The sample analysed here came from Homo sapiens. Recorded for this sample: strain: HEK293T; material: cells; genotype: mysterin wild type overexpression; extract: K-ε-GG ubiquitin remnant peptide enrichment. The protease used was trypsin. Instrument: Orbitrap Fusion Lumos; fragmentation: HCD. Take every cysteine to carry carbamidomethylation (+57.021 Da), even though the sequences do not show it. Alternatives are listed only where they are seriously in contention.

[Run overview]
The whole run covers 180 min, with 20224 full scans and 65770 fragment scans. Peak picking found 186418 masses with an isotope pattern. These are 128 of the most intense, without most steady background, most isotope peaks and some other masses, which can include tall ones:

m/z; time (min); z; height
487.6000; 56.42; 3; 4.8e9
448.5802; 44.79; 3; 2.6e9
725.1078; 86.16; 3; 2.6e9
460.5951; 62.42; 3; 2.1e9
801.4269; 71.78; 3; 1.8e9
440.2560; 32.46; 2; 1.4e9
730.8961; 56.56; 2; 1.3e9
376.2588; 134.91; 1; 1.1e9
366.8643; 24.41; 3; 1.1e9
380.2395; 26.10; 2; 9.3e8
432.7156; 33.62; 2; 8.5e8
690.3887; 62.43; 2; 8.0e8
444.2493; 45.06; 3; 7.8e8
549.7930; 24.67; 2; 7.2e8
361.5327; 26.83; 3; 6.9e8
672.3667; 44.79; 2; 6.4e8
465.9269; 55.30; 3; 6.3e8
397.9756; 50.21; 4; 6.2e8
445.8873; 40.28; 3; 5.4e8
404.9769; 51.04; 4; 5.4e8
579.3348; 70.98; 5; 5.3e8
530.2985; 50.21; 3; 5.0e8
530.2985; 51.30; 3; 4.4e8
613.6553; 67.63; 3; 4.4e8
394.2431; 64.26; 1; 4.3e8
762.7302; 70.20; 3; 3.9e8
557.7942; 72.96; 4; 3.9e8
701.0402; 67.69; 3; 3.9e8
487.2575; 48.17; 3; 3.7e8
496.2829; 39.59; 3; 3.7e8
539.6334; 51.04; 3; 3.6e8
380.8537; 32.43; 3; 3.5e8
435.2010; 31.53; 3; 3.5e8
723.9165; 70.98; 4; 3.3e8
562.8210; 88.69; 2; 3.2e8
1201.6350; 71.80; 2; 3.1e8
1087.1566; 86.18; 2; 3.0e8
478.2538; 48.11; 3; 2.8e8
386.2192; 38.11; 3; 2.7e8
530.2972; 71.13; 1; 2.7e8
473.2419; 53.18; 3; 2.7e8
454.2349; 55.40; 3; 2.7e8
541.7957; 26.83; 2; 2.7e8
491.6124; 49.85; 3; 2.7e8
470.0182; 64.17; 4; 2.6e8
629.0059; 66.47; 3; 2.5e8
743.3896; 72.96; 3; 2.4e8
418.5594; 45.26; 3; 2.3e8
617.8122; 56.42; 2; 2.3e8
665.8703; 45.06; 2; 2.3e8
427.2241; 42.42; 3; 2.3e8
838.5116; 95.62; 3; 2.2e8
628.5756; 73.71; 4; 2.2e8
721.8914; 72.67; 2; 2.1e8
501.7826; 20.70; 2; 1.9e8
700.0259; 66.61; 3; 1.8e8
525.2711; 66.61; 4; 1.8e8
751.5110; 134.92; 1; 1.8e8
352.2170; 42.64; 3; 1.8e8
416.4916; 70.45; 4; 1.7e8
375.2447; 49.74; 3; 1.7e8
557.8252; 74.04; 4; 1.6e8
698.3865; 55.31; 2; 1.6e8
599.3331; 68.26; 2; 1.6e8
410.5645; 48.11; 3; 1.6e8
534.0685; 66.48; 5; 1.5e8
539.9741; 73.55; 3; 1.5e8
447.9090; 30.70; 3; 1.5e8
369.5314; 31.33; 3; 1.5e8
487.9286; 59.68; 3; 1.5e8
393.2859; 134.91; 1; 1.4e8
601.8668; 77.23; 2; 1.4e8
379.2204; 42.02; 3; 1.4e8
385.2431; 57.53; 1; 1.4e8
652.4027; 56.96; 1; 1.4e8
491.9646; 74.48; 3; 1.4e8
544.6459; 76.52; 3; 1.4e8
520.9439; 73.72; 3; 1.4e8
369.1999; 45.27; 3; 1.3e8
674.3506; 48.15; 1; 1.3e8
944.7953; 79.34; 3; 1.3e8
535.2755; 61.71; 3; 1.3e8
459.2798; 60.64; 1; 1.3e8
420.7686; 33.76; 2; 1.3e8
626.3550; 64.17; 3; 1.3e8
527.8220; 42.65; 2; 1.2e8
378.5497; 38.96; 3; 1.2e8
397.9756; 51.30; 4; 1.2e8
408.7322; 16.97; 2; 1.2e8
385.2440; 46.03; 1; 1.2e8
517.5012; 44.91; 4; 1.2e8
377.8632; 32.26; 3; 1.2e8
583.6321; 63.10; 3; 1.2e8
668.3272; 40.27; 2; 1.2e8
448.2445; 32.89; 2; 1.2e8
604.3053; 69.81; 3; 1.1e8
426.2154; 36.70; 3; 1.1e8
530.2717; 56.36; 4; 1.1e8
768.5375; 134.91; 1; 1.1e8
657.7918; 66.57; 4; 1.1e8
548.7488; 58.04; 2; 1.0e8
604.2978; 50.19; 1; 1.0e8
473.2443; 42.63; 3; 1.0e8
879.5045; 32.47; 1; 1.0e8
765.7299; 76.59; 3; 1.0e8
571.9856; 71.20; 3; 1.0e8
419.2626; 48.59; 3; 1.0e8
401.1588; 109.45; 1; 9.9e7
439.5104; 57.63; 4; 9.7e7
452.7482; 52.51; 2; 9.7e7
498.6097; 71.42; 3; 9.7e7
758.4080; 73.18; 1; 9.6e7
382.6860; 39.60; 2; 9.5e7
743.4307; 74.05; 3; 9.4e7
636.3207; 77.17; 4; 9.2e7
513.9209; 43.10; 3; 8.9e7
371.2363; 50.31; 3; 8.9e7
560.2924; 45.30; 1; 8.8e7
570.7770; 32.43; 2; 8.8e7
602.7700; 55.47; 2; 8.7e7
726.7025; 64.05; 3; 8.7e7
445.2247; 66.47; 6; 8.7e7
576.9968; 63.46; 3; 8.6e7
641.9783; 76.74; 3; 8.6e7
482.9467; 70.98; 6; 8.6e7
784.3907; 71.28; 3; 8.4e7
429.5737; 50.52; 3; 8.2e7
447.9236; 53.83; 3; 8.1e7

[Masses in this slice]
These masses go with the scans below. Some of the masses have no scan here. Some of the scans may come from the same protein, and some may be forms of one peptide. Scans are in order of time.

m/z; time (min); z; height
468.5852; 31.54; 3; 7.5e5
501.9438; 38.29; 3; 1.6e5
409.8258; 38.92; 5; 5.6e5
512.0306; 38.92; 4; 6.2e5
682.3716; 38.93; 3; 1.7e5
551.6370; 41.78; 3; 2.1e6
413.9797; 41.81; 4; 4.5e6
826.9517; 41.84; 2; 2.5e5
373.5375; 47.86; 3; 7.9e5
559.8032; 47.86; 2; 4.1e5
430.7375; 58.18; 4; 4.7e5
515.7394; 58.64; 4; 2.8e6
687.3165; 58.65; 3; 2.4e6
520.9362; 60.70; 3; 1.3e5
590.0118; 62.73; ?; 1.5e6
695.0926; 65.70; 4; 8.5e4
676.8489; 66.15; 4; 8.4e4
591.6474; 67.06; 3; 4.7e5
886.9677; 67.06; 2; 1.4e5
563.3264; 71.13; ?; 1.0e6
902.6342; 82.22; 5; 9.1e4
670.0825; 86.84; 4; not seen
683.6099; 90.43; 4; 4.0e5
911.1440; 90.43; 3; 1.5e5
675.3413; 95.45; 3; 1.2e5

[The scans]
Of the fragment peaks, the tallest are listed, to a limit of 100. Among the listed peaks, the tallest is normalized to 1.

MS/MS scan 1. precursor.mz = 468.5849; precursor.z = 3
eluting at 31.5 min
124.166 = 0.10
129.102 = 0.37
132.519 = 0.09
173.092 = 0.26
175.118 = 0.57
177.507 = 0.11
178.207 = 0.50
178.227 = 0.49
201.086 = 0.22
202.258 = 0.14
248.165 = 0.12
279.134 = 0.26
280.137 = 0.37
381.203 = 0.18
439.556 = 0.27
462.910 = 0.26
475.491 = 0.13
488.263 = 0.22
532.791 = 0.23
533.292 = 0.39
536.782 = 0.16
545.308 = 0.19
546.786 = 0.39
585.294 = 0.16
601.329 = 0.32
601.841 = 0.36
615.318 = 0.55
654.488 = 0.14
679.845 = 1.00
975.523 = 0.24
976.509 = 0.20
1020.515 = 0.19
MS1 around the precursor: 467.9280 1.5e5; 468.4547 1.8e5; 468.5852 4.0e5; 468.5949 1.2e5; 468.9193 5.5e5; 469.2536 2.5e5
Peptide: no peptide assigned

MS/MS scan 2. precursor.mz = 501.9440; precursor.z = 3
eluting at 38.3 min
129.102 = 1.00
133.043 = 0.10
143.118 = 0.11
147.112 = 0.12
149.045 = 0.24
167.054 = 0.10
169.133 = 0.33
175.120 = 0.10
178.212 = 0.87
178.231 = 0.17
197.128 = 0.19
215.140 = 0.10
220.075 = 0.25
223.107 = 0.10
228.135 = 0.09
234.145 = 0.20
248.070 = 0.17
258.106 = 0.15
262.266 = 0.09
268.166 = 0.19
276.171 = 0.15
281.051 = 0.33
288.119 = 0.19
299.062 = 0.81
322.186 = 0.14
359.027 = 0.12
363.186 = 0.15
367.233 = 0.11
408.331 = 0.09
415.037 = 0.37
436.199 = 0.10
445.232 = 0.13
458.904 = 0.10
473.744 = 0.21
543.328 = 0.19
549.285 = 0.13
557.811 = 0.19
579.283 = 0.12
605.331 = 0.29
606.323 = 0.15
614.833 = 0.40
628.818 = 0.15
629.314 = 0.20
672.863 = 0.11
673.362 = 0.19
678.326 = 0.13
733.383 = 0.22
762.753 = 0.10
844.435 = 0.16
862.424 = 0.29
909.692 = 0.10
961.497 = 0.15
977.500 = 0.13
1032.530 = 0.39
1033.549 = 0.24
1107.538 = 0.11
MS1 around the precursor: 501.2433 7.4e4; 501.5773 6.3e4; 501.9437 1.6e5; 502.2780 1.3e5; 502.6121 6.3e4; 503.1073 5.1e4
Peptide: FKPVAVEQK(+114.04)ESK
Confidence: near certain, 99%
Competing matches: none found
Source protein: Spindle and kinetochore-associated protein 2 (SKA2, Q8WVK7)
Explained peaks: 129.102 -> y1-18 | 614.833 -> y10^2 | 1032.530 -> y8 | 862.424 -> y6 | 605.331 -> y4 | 733.383 -> y5 | 234.145 -> y2 | 268.166 -> int PVA | 543.328 -> b5 | 961.497 -> y7 | 606.323 -> y10-17^2 | 276.171 -> b2 | 363.186 -> y3 | 147.112 -> y1 | 367.233 -> int PVAV | 228.135 -> b4-17^2

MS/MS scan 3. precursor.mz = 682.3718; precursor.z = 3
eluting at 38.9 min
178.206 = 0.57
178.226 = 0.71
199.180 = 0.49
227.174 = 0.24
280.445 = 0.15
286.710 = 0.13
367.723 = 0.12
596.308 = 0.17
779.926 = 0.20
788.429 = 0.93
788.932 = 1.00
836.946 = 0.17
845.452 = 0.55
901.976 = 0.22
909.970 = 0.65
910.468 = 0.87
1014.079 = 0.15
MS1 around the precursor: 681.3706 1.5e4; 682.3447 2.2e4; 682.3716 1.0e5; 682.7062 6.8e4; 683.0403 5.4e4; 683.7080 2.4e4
Peptide: LLENPTINHQK(+114.04)NRPTR
Confidence: very likely, 90%
Competing matches: none found
Source protein: Condensin complex subunit 1 (NCAPD2, Q15021)
Explained peaks: 788.932 -> y12^2 13C | 788.429 -> y12^2 | 910.468 -> y14^2 13C | 909.970 -> y14^2 | 845.452 -> y13^2 | 199.180 -> a2 | 227.174 -> b2 | 779.926 -> y12-17^2 | 836.946 -> b13^2

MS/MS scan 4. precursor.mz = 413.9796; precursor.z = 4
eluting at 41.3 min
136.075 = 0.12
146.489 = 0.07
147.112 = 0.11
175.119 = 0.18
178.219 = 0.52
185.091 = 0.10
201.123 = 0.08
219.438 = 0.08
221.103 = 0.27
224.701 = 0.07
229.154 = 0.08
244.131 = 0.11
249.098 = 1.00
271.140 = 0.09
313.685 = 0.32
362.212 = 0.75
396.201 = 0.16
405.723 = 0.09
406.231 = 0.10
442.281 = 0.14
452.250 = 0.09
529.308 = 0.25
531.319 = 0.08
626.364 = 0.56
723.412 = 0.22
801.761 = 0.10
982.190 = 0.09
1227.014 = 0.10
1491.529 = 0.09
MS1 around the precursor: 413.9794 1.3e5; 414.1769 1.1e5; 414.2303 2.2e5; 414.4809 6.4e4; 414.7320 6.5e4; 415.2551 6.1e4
Peptide: GK(+114.04)SETILSPPPEKR
Confidence: very likely, 90%
Competing matches: none found
Source protein: Core histone macro-H2A.2 (MACROH2A2, Q9P0M6)
Explained peaks: 362.212 -> y6^2 | 626.364 -> y5 | 313.685 -> y5^2 | 529.308 -> y4 | 723.412 -> y6 | 175.119 -> y1 | 405.723 -> y7^2 | 452.250 -> int PPEK

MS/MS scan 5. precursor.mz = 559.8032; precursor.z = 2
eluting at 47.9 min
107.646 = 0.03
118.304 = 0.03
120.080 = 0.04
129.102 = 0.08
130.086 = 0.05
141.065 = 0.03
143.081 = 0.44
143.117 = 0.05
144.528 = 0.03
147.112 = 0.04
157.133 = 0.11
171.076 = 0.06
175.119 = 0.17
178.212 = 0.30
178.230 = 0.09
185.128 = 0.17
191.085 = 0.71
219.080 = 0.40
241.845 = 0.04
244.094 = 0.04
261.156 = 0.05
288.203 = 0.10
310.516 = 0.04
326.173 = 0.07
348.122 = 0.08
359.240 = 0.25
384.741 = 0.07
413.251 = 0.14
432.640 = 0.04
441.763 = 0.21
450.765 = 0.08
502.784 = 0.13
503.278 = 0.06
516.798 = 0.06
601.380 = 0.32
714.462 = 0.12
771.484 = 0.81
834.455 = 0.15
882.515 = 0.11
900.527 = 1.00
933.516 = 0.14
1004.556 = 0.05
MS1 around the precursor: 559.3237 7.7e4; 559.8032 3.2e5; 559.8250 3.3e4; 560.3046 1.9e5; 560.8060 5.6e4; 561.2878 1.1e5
Peptide: SMEGLK(+114.04)ALR
Confidence: near certain, 99%
Competing matches: none found
Source protein: Proteasome assembly chaperone 3 (PSMG3, Q9BT73)
Explained peaks: 900.527 -> y7 | 771.484 -> y6 | 191.085 -> a2 | 219.080 -> b2 | 601.380 -> y4 | 359.240 -> y3 | 441.763 -> y7-18^2 | 175.119 -> y1 | 185.128 -> int AL | 413.251 -> int GLK(+114.04) | 714.462 -> y5 | 882.515 -> y7-18 | 157.133 -> int AL-28 | 288.203 -> y2 | 348.122 -> b3 | 450.765 -> y7^2

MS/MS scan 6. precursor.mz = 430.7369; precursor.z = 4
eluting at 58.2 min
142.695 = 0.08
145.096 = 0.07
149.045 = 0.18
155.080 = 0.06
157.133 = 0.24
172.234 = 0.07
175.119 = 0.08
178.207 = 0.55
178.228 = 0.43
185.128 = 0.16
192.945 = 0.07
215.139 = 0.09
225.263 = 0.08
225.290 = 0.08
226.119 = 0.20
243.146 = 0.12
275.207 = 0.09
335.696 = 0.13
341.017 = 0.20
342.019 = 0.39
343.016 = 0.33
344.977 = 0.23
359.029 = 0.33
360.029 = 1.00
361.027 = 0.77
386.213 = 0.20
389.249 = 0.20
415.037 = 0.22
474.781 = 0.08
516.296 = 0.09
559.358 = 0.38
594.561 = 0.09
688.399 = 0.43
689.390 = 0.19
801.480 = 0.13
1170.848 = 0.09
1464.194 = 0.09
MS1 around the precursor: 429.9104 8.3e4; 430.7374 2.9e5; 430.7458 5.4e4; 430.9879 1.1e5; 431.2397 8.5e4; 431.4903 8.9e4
Peptide: unassigned

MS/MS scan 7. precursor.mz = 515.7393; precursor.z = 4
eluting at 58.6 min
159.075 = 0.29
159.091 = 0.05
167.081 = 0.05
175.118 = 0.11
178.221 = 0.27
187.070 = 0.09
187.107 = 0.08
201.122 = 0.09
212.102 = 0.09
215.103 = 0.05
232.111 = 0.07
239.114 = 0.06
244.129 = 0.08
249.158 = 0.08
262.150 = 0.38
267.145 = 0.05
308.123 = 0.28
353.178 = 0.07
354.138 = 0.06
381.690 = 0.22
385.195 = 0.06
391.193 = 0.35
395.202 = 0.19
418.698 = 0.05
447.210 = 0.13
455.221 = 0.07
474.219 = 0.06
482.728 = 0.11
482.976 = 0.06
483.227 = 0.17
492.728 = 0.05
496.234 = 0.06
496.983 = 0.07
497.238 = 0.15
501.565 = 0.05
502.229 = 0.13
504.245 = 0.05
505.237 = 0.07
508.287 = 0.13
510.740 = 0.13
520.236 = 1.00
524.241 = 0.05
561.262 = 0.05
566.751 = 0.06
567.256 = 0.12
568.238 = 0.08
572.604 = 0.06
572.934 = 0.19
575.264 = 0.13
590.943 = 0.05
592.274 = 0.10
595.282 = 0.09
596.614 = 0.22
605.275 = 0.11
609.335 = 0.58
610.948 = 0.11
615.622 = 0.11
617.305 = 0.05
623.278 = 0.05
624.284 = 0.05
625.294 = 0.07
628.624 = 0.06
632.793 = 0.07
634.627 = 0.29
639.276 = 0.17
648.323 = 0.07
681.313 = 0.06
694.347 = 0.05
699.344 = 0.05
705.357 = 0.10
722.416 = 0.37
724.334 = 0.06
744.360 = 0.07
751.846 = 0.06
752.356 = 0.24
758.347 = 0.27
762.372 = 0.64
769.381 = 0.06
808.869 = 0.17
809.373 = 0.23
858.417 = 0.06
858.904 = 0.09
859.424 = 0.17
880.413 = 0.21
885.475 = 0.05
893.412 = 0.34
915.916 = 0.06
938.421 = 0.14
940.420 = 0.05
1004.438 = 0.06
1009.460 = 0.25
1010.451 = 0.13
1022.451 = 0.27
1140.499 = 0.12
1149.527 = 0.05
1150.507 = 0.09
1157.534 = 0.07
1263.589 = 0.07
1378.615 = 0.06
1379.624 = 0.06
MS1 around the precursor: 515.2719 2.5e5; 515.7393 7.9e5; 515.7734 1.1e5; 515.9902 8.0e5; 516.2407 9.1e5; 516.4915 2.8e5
Peptide: GTADVTHDLQEMK(+114.04)EESR
Confidence: near certain, 99%
Competing matches: none found
Source protein: Solute carrier family 2, facilitated glucose transporter member 1 (SLC2A1, P11166)
Explained peaks: 520.236 -> y4 | 762.372 -> y5 | 262.150 -> y2 | 391.193 -> y3 | 893.412 -> y6 | 159.075 -> b2 | 634.627 -> y15^3 | 758.347 -> y11^2 | 1022.451 -> y7 | 809.373 -> y12^2 13C | 381.690 -> y5^2 | 808.869 -> y12^2 | 447.210 -> y6^2 | 575.264 -> b11-18^2 | 502.229 -> y4-18 | 510.740 -> b10-18^2 | 175.118 -> y1 | 610.948 -> y14^3 | 1150.507 -> y8 | 212.102 -> b3-18 | 201.122 -> int VT | 187.070 -> int AD | 187.107 -> int DV-28 | 744.360 -> y5-18 | 1263.589 -> y9 | 1379.624 -> y10 13C | 566.751 -> y8-18^2 | 1004.438 -> y7-18 | 572.604 -> y13^3 | 915.916 -> y14^2 | 354.138 -> int THD | 239.114 -> int TH | 1378.615 -> y10 | 215.103 -> int DV

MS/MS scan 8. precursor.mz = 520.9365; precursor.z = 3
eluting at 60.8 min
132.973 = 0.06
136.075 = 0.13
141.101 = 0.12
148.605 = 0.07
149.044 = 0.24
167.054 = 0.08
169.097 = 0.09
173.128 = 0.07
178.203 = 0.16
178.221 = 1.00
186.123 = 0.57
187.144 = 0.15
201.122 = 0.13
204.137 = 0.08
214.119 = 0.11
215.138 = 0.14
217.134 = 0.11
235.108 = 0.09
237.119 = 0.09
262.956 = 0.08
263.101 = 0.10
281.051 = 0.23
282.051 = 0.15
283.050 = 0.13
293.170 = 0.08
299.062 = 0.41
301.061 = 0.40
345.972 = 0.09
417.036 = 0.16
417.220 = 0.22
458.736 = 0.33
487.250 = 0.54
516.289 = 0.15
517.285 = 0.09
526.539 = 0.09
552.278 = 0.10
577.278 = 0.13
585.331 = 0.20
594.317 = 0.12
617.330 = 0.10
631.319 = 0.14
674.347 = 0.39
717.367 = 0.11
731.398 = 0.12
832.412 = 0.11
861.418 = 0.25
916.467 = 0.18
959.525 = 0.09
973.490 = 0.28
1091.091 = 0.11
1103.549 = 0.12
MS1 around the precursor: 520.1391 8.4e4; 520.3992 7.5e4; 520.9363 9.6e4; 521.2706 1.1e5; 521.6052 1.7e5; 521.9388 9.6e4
Peptide: NVPFK(+114.04)MVDVGGQR
Confidence: near certain, 99%
Competing matches: none found
Source protein: Guanine nucleotide-binding protein subunit alpha-13 (GNA13, Q14344)
Explained peaks: 186.123 -> a2 | 674.347 -> y11^2 | 861.418 -> y8 | 417.220 -> y4 | 516.289 -> y5 | 631.319 -> y6 | 1103.549 -> y9 | 214.119 -> b2 | 552.278 -> y9^2

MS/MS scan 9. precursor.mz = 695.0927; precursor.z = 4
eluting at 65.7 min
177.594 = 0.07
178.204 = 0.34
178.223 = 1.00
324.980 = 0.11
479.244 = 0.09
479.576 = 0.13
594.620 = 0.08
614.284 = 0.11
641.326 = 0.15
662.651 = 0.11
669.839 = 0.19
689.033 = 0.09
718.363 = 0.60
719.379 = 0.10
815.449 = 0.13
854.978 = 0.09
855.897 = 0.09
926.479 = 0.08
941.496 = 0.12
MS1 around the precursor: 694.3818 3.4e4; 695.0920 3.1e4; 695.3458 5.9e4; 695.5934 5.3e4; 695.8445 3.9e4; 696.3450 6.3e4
Peptide: ALK(+114.04)EELQAAGGCPGPAGDTLLHCAAR
Confidence: toss-up, 60%
Competing matches: none found
Source protein: Ankyrin repeat domain-containing protein 16 (ANKRD16, Q6P6B7), if the peptide is right
Explained peaks: 718.363 -> y14^2 | 669.839 -> y13^2 | 641.326 -> y12^2 | 479.576 -> y14^3 13C | 941.496 -> y8 | 614.284 -> y5 | 479.244 -> y14^3

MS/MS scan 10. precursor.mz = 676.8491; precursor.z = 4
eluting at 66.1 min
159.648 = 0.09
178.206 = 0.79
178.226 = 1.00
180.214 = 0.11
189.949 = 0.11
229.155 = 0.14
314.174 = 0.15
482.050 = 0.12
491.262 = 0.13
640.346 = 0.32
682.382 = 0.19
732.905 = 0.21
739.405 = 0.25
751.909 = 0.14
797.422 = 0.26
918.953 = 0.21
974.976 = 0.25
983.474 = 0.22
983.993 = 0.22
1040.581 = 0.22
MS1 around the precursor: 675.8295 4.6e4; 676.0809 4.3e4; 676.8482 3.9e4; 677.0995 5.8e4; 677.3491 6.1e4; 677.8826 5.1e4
Peptide: ARVDPTVENEETFMNRVEVK(+114.04)VK
Confidence: likely, 70%
Competing matches: ARVDPTVENEETFMNRVEVKVK(+114.04), long shot, 20%
Localization is not certain.
Source protein: Mortality factor 4-like protein 1 (MORF4L1, Q9UBU8)
Explained peaks (top candidate): 640.346 -> b6 | 797.422 -> y12^2 | 739.405 -> b7 | 974.976 -> y15-17^2 | 983.474 -> y15^2 | 918.953 -> y14^2 | 732.905 -> y11^2 | 682.382 -> y10^2 | 229.155 -> y2-17

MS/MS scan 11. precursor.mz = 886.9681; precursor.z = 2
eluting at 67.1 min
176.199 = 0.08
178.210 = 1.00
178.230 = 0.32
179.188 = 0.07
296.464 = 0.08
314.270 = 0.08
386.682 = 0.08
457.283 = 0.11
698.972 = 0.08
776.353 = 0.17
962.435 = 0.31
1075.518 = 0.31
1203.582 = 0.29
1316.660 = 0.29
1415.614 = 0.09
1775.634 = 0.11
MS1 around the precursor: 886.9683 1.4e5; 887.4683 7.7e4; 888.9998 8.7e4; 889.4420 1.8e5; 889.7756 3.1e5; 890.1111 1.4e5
Peptide: TIK(+114.04)LQIWDTAGQER
Confidence: very likely, 90%
Competing matches: none found
Source protein: Ras-related protein Rab-1A (RAB1A, P62820) (or a close relative)
Explained peaks: 962.435 -> y8 | 1075.518 -> y9 | 1316.660 -> y11 | 1203.582 -> y10 | 776.353 -> y7 | 457.283 -> b3

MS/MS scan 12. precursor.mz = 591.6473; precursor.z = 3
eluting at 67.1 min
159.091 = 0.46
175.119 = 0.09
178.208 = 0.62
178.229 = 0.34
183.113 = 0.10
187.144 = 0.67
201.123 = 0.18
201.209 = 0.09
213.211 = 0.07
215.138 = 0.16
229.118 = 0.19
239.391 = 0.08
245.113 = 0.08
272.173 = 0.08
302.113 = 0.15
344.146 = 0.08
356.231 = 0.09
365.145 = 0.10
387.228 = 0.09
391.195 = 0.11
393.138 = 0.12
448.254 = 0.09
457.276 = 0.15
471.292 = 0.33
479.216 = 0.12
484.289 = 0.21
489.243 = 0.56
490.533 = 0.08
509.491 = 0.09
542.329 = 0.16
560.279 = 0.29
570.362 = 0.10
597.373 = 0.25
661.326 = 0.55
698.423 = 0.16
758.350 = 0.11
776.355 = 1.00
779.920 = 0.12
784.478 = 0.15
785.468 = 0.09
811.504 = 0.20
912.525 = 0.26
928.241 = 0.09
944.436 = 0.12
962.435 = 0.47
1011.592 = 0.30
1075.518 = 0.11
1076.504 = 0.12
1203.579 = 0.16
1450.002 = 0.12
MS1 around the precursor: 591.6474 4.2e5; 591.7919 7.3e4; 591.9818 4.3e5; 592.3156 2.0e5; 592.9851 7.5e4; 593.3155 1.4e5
Same neutral mass as scan 11, at another charge and at about the same time. Recurring here: that scan's b3, y7, y8, y9 and y10.
Peptide: TIK(+114.04)LQIWDTAGQER
Confidence: near certain, 99%
Competing matches: none found
Source protein: Ras-related protein Rab-1A (RAB1A, P62820) (or a close relative)
Explained peaks: 776.355 -> y7 | 187.144 -> a2 | 489.243 -> y4 | 661.326 -> y6 | 962.435 -> y8 | 159.091 -> imm W | 560.279 -> y5 | 597.373 -> int IK(+114.04)LQ | 484.289 -> int K(+114.04)LQ | 811.504 -> b6 | 698.423 -> b5 | 1203.579 -> y10 | 215.138 -> b2 | 302.113 -> int WD | 457.276 -> b3 | 1075.518 -> y9 | 758.350 -> y7-18 | 570.362 -> b4 | 356.231 -> int IK(+114.04) | 175.119 -> y1

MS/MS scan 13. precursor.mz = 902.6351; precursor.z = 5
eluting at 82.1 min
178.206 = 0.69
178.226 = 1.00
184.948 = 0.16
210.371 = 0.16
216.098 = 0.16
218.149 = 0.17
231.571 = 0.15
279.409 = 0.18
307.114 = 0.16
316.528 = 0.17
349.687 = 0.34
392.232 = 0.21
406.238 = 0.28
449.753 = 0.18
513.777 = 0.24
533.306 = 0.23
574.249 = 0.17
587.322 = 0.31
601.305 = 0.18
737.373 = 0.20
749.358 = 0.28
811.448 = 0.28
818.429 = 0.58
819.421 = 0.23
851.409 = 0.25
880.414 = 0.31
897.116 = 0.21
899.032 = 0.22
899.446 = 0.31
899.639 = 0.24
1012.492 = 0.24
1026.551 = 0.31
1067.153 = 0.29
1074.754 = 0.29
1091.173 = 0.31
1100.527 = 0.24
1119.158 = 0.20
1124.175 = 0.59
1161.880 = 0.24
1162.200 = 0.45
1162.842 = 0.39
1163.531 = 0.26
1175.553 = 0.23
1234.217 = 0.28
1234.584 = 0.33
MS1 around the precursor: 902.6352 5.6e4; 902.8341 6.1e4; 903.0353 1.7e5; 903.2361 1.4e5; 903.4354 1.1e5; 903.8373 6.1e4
Peptide: not identified

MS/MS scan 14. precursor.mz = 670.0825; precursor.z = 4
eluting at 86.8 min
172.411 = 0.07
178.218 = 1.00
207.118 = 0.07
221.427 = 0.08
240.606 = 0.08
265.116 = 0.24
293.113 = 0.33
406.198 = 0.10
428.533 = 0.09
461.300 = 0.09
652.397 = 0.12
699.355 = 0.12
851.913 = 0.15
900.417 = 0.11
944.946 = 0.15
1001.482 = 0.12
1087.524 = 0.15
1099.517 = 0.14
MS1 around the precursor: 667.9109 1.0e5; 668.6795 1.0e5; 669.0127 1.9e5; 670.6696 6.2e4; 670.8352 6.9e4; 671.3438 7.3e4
Peptide: YEIVGNLGEGTFGK(+114.04)VVECLDHAR
Confidence: very likely, 90%
Competing matches: none found
Source protein: Dual specificity protein kinase CLK3 (CLK3, P49761)
Explained peaks: 293.113 -> b2 | 265.116 -> a2 | 944.946 -> y16^2 | 851.913 -> y14^2 | 1001.482 -> y17^2 | 699.355 -> y11^2 | 900.417 -> y7 | 406.198 -> b3

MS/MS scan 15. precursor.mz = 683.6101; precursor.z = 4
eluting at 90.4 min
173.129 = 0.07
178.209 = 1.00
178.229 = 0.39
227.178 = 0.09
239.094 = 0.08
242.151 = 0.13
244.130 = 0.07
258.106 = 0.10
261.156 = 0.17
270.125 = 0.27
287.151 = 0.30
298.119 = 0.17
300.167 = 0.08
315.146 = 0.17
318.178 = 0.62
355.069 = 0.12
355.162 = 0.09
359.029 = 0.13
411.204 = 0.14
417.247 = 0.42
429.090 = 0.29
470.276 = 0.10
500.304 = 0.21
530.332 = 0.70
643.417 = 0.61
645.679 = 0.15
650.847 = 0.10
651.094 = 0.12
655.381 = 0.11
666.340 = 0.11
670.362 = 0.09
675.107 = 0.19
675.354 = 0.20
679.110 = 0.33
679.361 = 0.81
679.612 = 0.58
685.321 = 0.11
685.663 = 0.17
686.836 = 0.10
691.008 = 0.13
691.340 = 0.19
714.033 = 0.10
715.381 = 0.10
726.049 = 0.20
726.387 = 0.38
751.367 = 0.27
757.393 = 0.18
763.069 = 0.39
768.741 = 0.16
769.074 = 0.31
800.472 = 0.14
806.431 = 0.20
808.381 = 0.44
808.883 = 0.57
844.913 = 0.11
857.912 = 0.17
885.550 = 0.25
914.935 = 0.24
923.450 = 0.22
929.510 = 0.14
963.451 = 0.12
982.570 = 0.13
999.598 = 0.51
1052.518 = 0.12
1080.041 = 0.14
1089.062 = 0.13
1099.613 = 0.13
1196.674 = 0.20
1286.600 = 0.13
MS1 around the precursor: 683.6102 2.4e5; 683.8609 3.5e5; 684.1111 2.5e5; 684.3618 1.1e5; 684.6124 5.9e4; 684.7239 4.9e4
Peptide: QWLQEIDRYASENVNK(+114.04)LLVGNK
Confidence: near certain, 99%
Competing matches: none found
Source protein: Ras-related protein Rab-1A (RAB1A, P62820) (or a close relative)
Explained peaks: 679.361 -> precursor-17^4 | 530.332 -> y5 | 318.178 -> y3 | 643.417 -> y6 | 679.612 -> precursor-17^4 13C | 808.883 -> b13-17^2 | 999.598 -> y8 | 808.381 -> b13-18^2 | 417.247 -> y4 | 726.387 -> y18^3 13C | 679.110 -> precursor-18^4 | 769.074 -> y19^3 13C | 287.151 -> a2 | 751.367 -> b12-18^2 | 885.550 -> y7 | 914.935 -> b15-18^2 | 500.304 -> y8^2 | 806.431 -> y20^3 | 726.049 -> y18^3 | 315.146 -> b2 | 857.912 -> b14-18^2 | 298.119 -> b2-17 | 261.156 -> y2 | 768.741 -> y19^3 | 411.204 -> b3-17 | 242.151 -> int LQ | 982.570 -> y8-17 | 1052.518 -> b8-17 | 470.276 -> int NK(+114.04)L | 686.836 -> b11-18^2 | 258.106 -> int QE | 227.178 -> int LL | 300.167 -> y3-18 | 244.130 -> y2-17

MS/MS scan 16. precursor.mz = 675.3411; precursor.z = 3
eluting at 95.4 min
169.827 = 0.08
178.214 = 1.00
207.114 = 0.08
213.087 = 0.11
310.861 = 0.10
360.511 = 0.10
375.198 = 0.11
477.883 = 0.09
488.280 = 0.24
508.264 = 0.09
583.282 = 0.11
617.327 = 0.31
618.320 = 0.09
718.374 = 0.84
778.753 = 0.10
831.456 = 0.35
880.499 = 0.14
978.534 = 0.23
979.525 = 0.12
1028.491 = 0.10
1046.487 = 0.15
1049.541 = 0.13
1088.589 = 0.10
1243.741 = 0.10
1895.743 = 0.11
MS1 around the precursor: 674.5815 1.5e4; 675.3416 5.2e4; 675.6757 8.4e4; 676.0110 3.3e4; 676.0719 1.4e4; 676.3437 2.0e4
Peptide: DPSGTK(+114.04)GFAAFLTELAER
Confidence: very likely, 90%
Competing matches: none found
Source protein: Condensin complex subunit 1 (NCAPD2, Q15021)
Explained peaks: 718.374 -> y6 | 831.456 -> y7 | 617.327 -> y5 | 488.280 -> y4 | 978.534 -> y8 | 1046.487 -> b10 | 213.087 -> b2 | 375.198 -> y3 | 1028.491 -> b10-18

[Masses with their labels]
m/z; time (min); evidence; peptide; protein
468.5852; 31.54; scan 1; no label; -
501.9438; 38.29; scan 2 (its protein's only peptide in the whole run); FKPVAVEQK(+114.04)ESK; SKA2 (rests on one peptide)
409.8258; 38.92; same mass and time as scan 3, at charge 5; LLENPTINHQK(+114.04)NRPTR; NCAPD2
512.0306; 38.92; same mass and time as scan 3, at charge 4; LLENPTINHQK(+114.04)NRPTR; NCAPD2
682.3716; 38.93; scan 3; LLENPTINHQK(+114.04)NRPTR; NCAPD2
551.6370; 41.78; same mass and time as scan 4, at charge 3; GK(+114.04)SETILSPPPEKR; MACROH2A2
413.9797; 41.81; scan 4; GK(+114.04)SETILSPPPEKR; MACROH2A2
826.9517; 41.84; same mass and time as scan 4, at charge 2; GK(+114.04)SETILSPPPEKR; MACROH2A2
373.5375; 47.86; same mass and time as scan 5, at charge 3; SMEGLK(+114.04)ALR; PSMG3
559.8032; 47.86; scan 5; SMEGLK(+114.04)ALR; PSMG3
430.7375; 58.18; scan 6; no label; -
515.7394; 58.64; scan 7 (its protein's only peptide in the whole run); GTADVTHDLQEMK(+114.04)EESR; SLC2A1 (rests on one peptide)
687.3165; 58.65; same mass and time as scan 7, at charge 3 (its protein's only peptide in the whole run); GTADVTHDLQEMK(+114.04)EESR; SLC2A1 (rests on one peptide)
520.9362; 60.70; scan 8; NVPFK(+114.04)MVDVGGQR; GNA13
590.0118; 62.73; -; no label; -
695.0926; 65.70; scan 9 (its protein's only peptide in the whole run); ALK(+114.04)EELQAAGGCPGPAGDTLLHCAAR (uncertain); ANKRD16, if the peptide is right (rests on one peptide)
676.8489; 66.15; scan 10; ARVDPTVENEETFMNRVEVK(+114.04)VK (site uncertain); MORF4L1
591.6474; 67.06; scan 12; TIK(+114.04)LQIWDTAGQER; RAB1A (or a close relative)
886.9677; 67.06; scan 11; TIK(+114.04)LQIWDTAGQER; RAB1A (or a close relative)
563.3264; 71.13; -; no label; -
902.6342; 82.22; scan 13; no label; -
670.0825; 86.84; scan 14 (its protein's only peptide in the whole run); YEIVGNLGEGTFGK(+114.04)VVECLDHAR; CLK3 (rests on one peptide)
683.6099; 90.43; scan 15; QWLQEIDRYASENVNK(+114.04)LLVGNK; RAB1A (or a close relative)
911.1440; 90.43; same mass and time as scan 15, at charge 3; QWLQEIDRYASENVNK(+114.04)LLVGNK; RAB1A (or a close relative)
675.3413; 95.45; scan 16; DPSGTK(+114.04)GFAAFLTELAER; NCAPD2

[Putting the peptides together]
- Scans 3 and 16: 2 peptides of Condensin complex subunit 1 (NCAPD2, Q15021). These scans cover residues 205-220 and 293-310 of its 1401 residues.
- Scans 11, 12 and 15: 2 peptides of Ras-related protein Rab-1A (RAB1A, P62820). These scans cover residues 59-72 and 104-125 of its 205 residues. Each could also come from a close relative.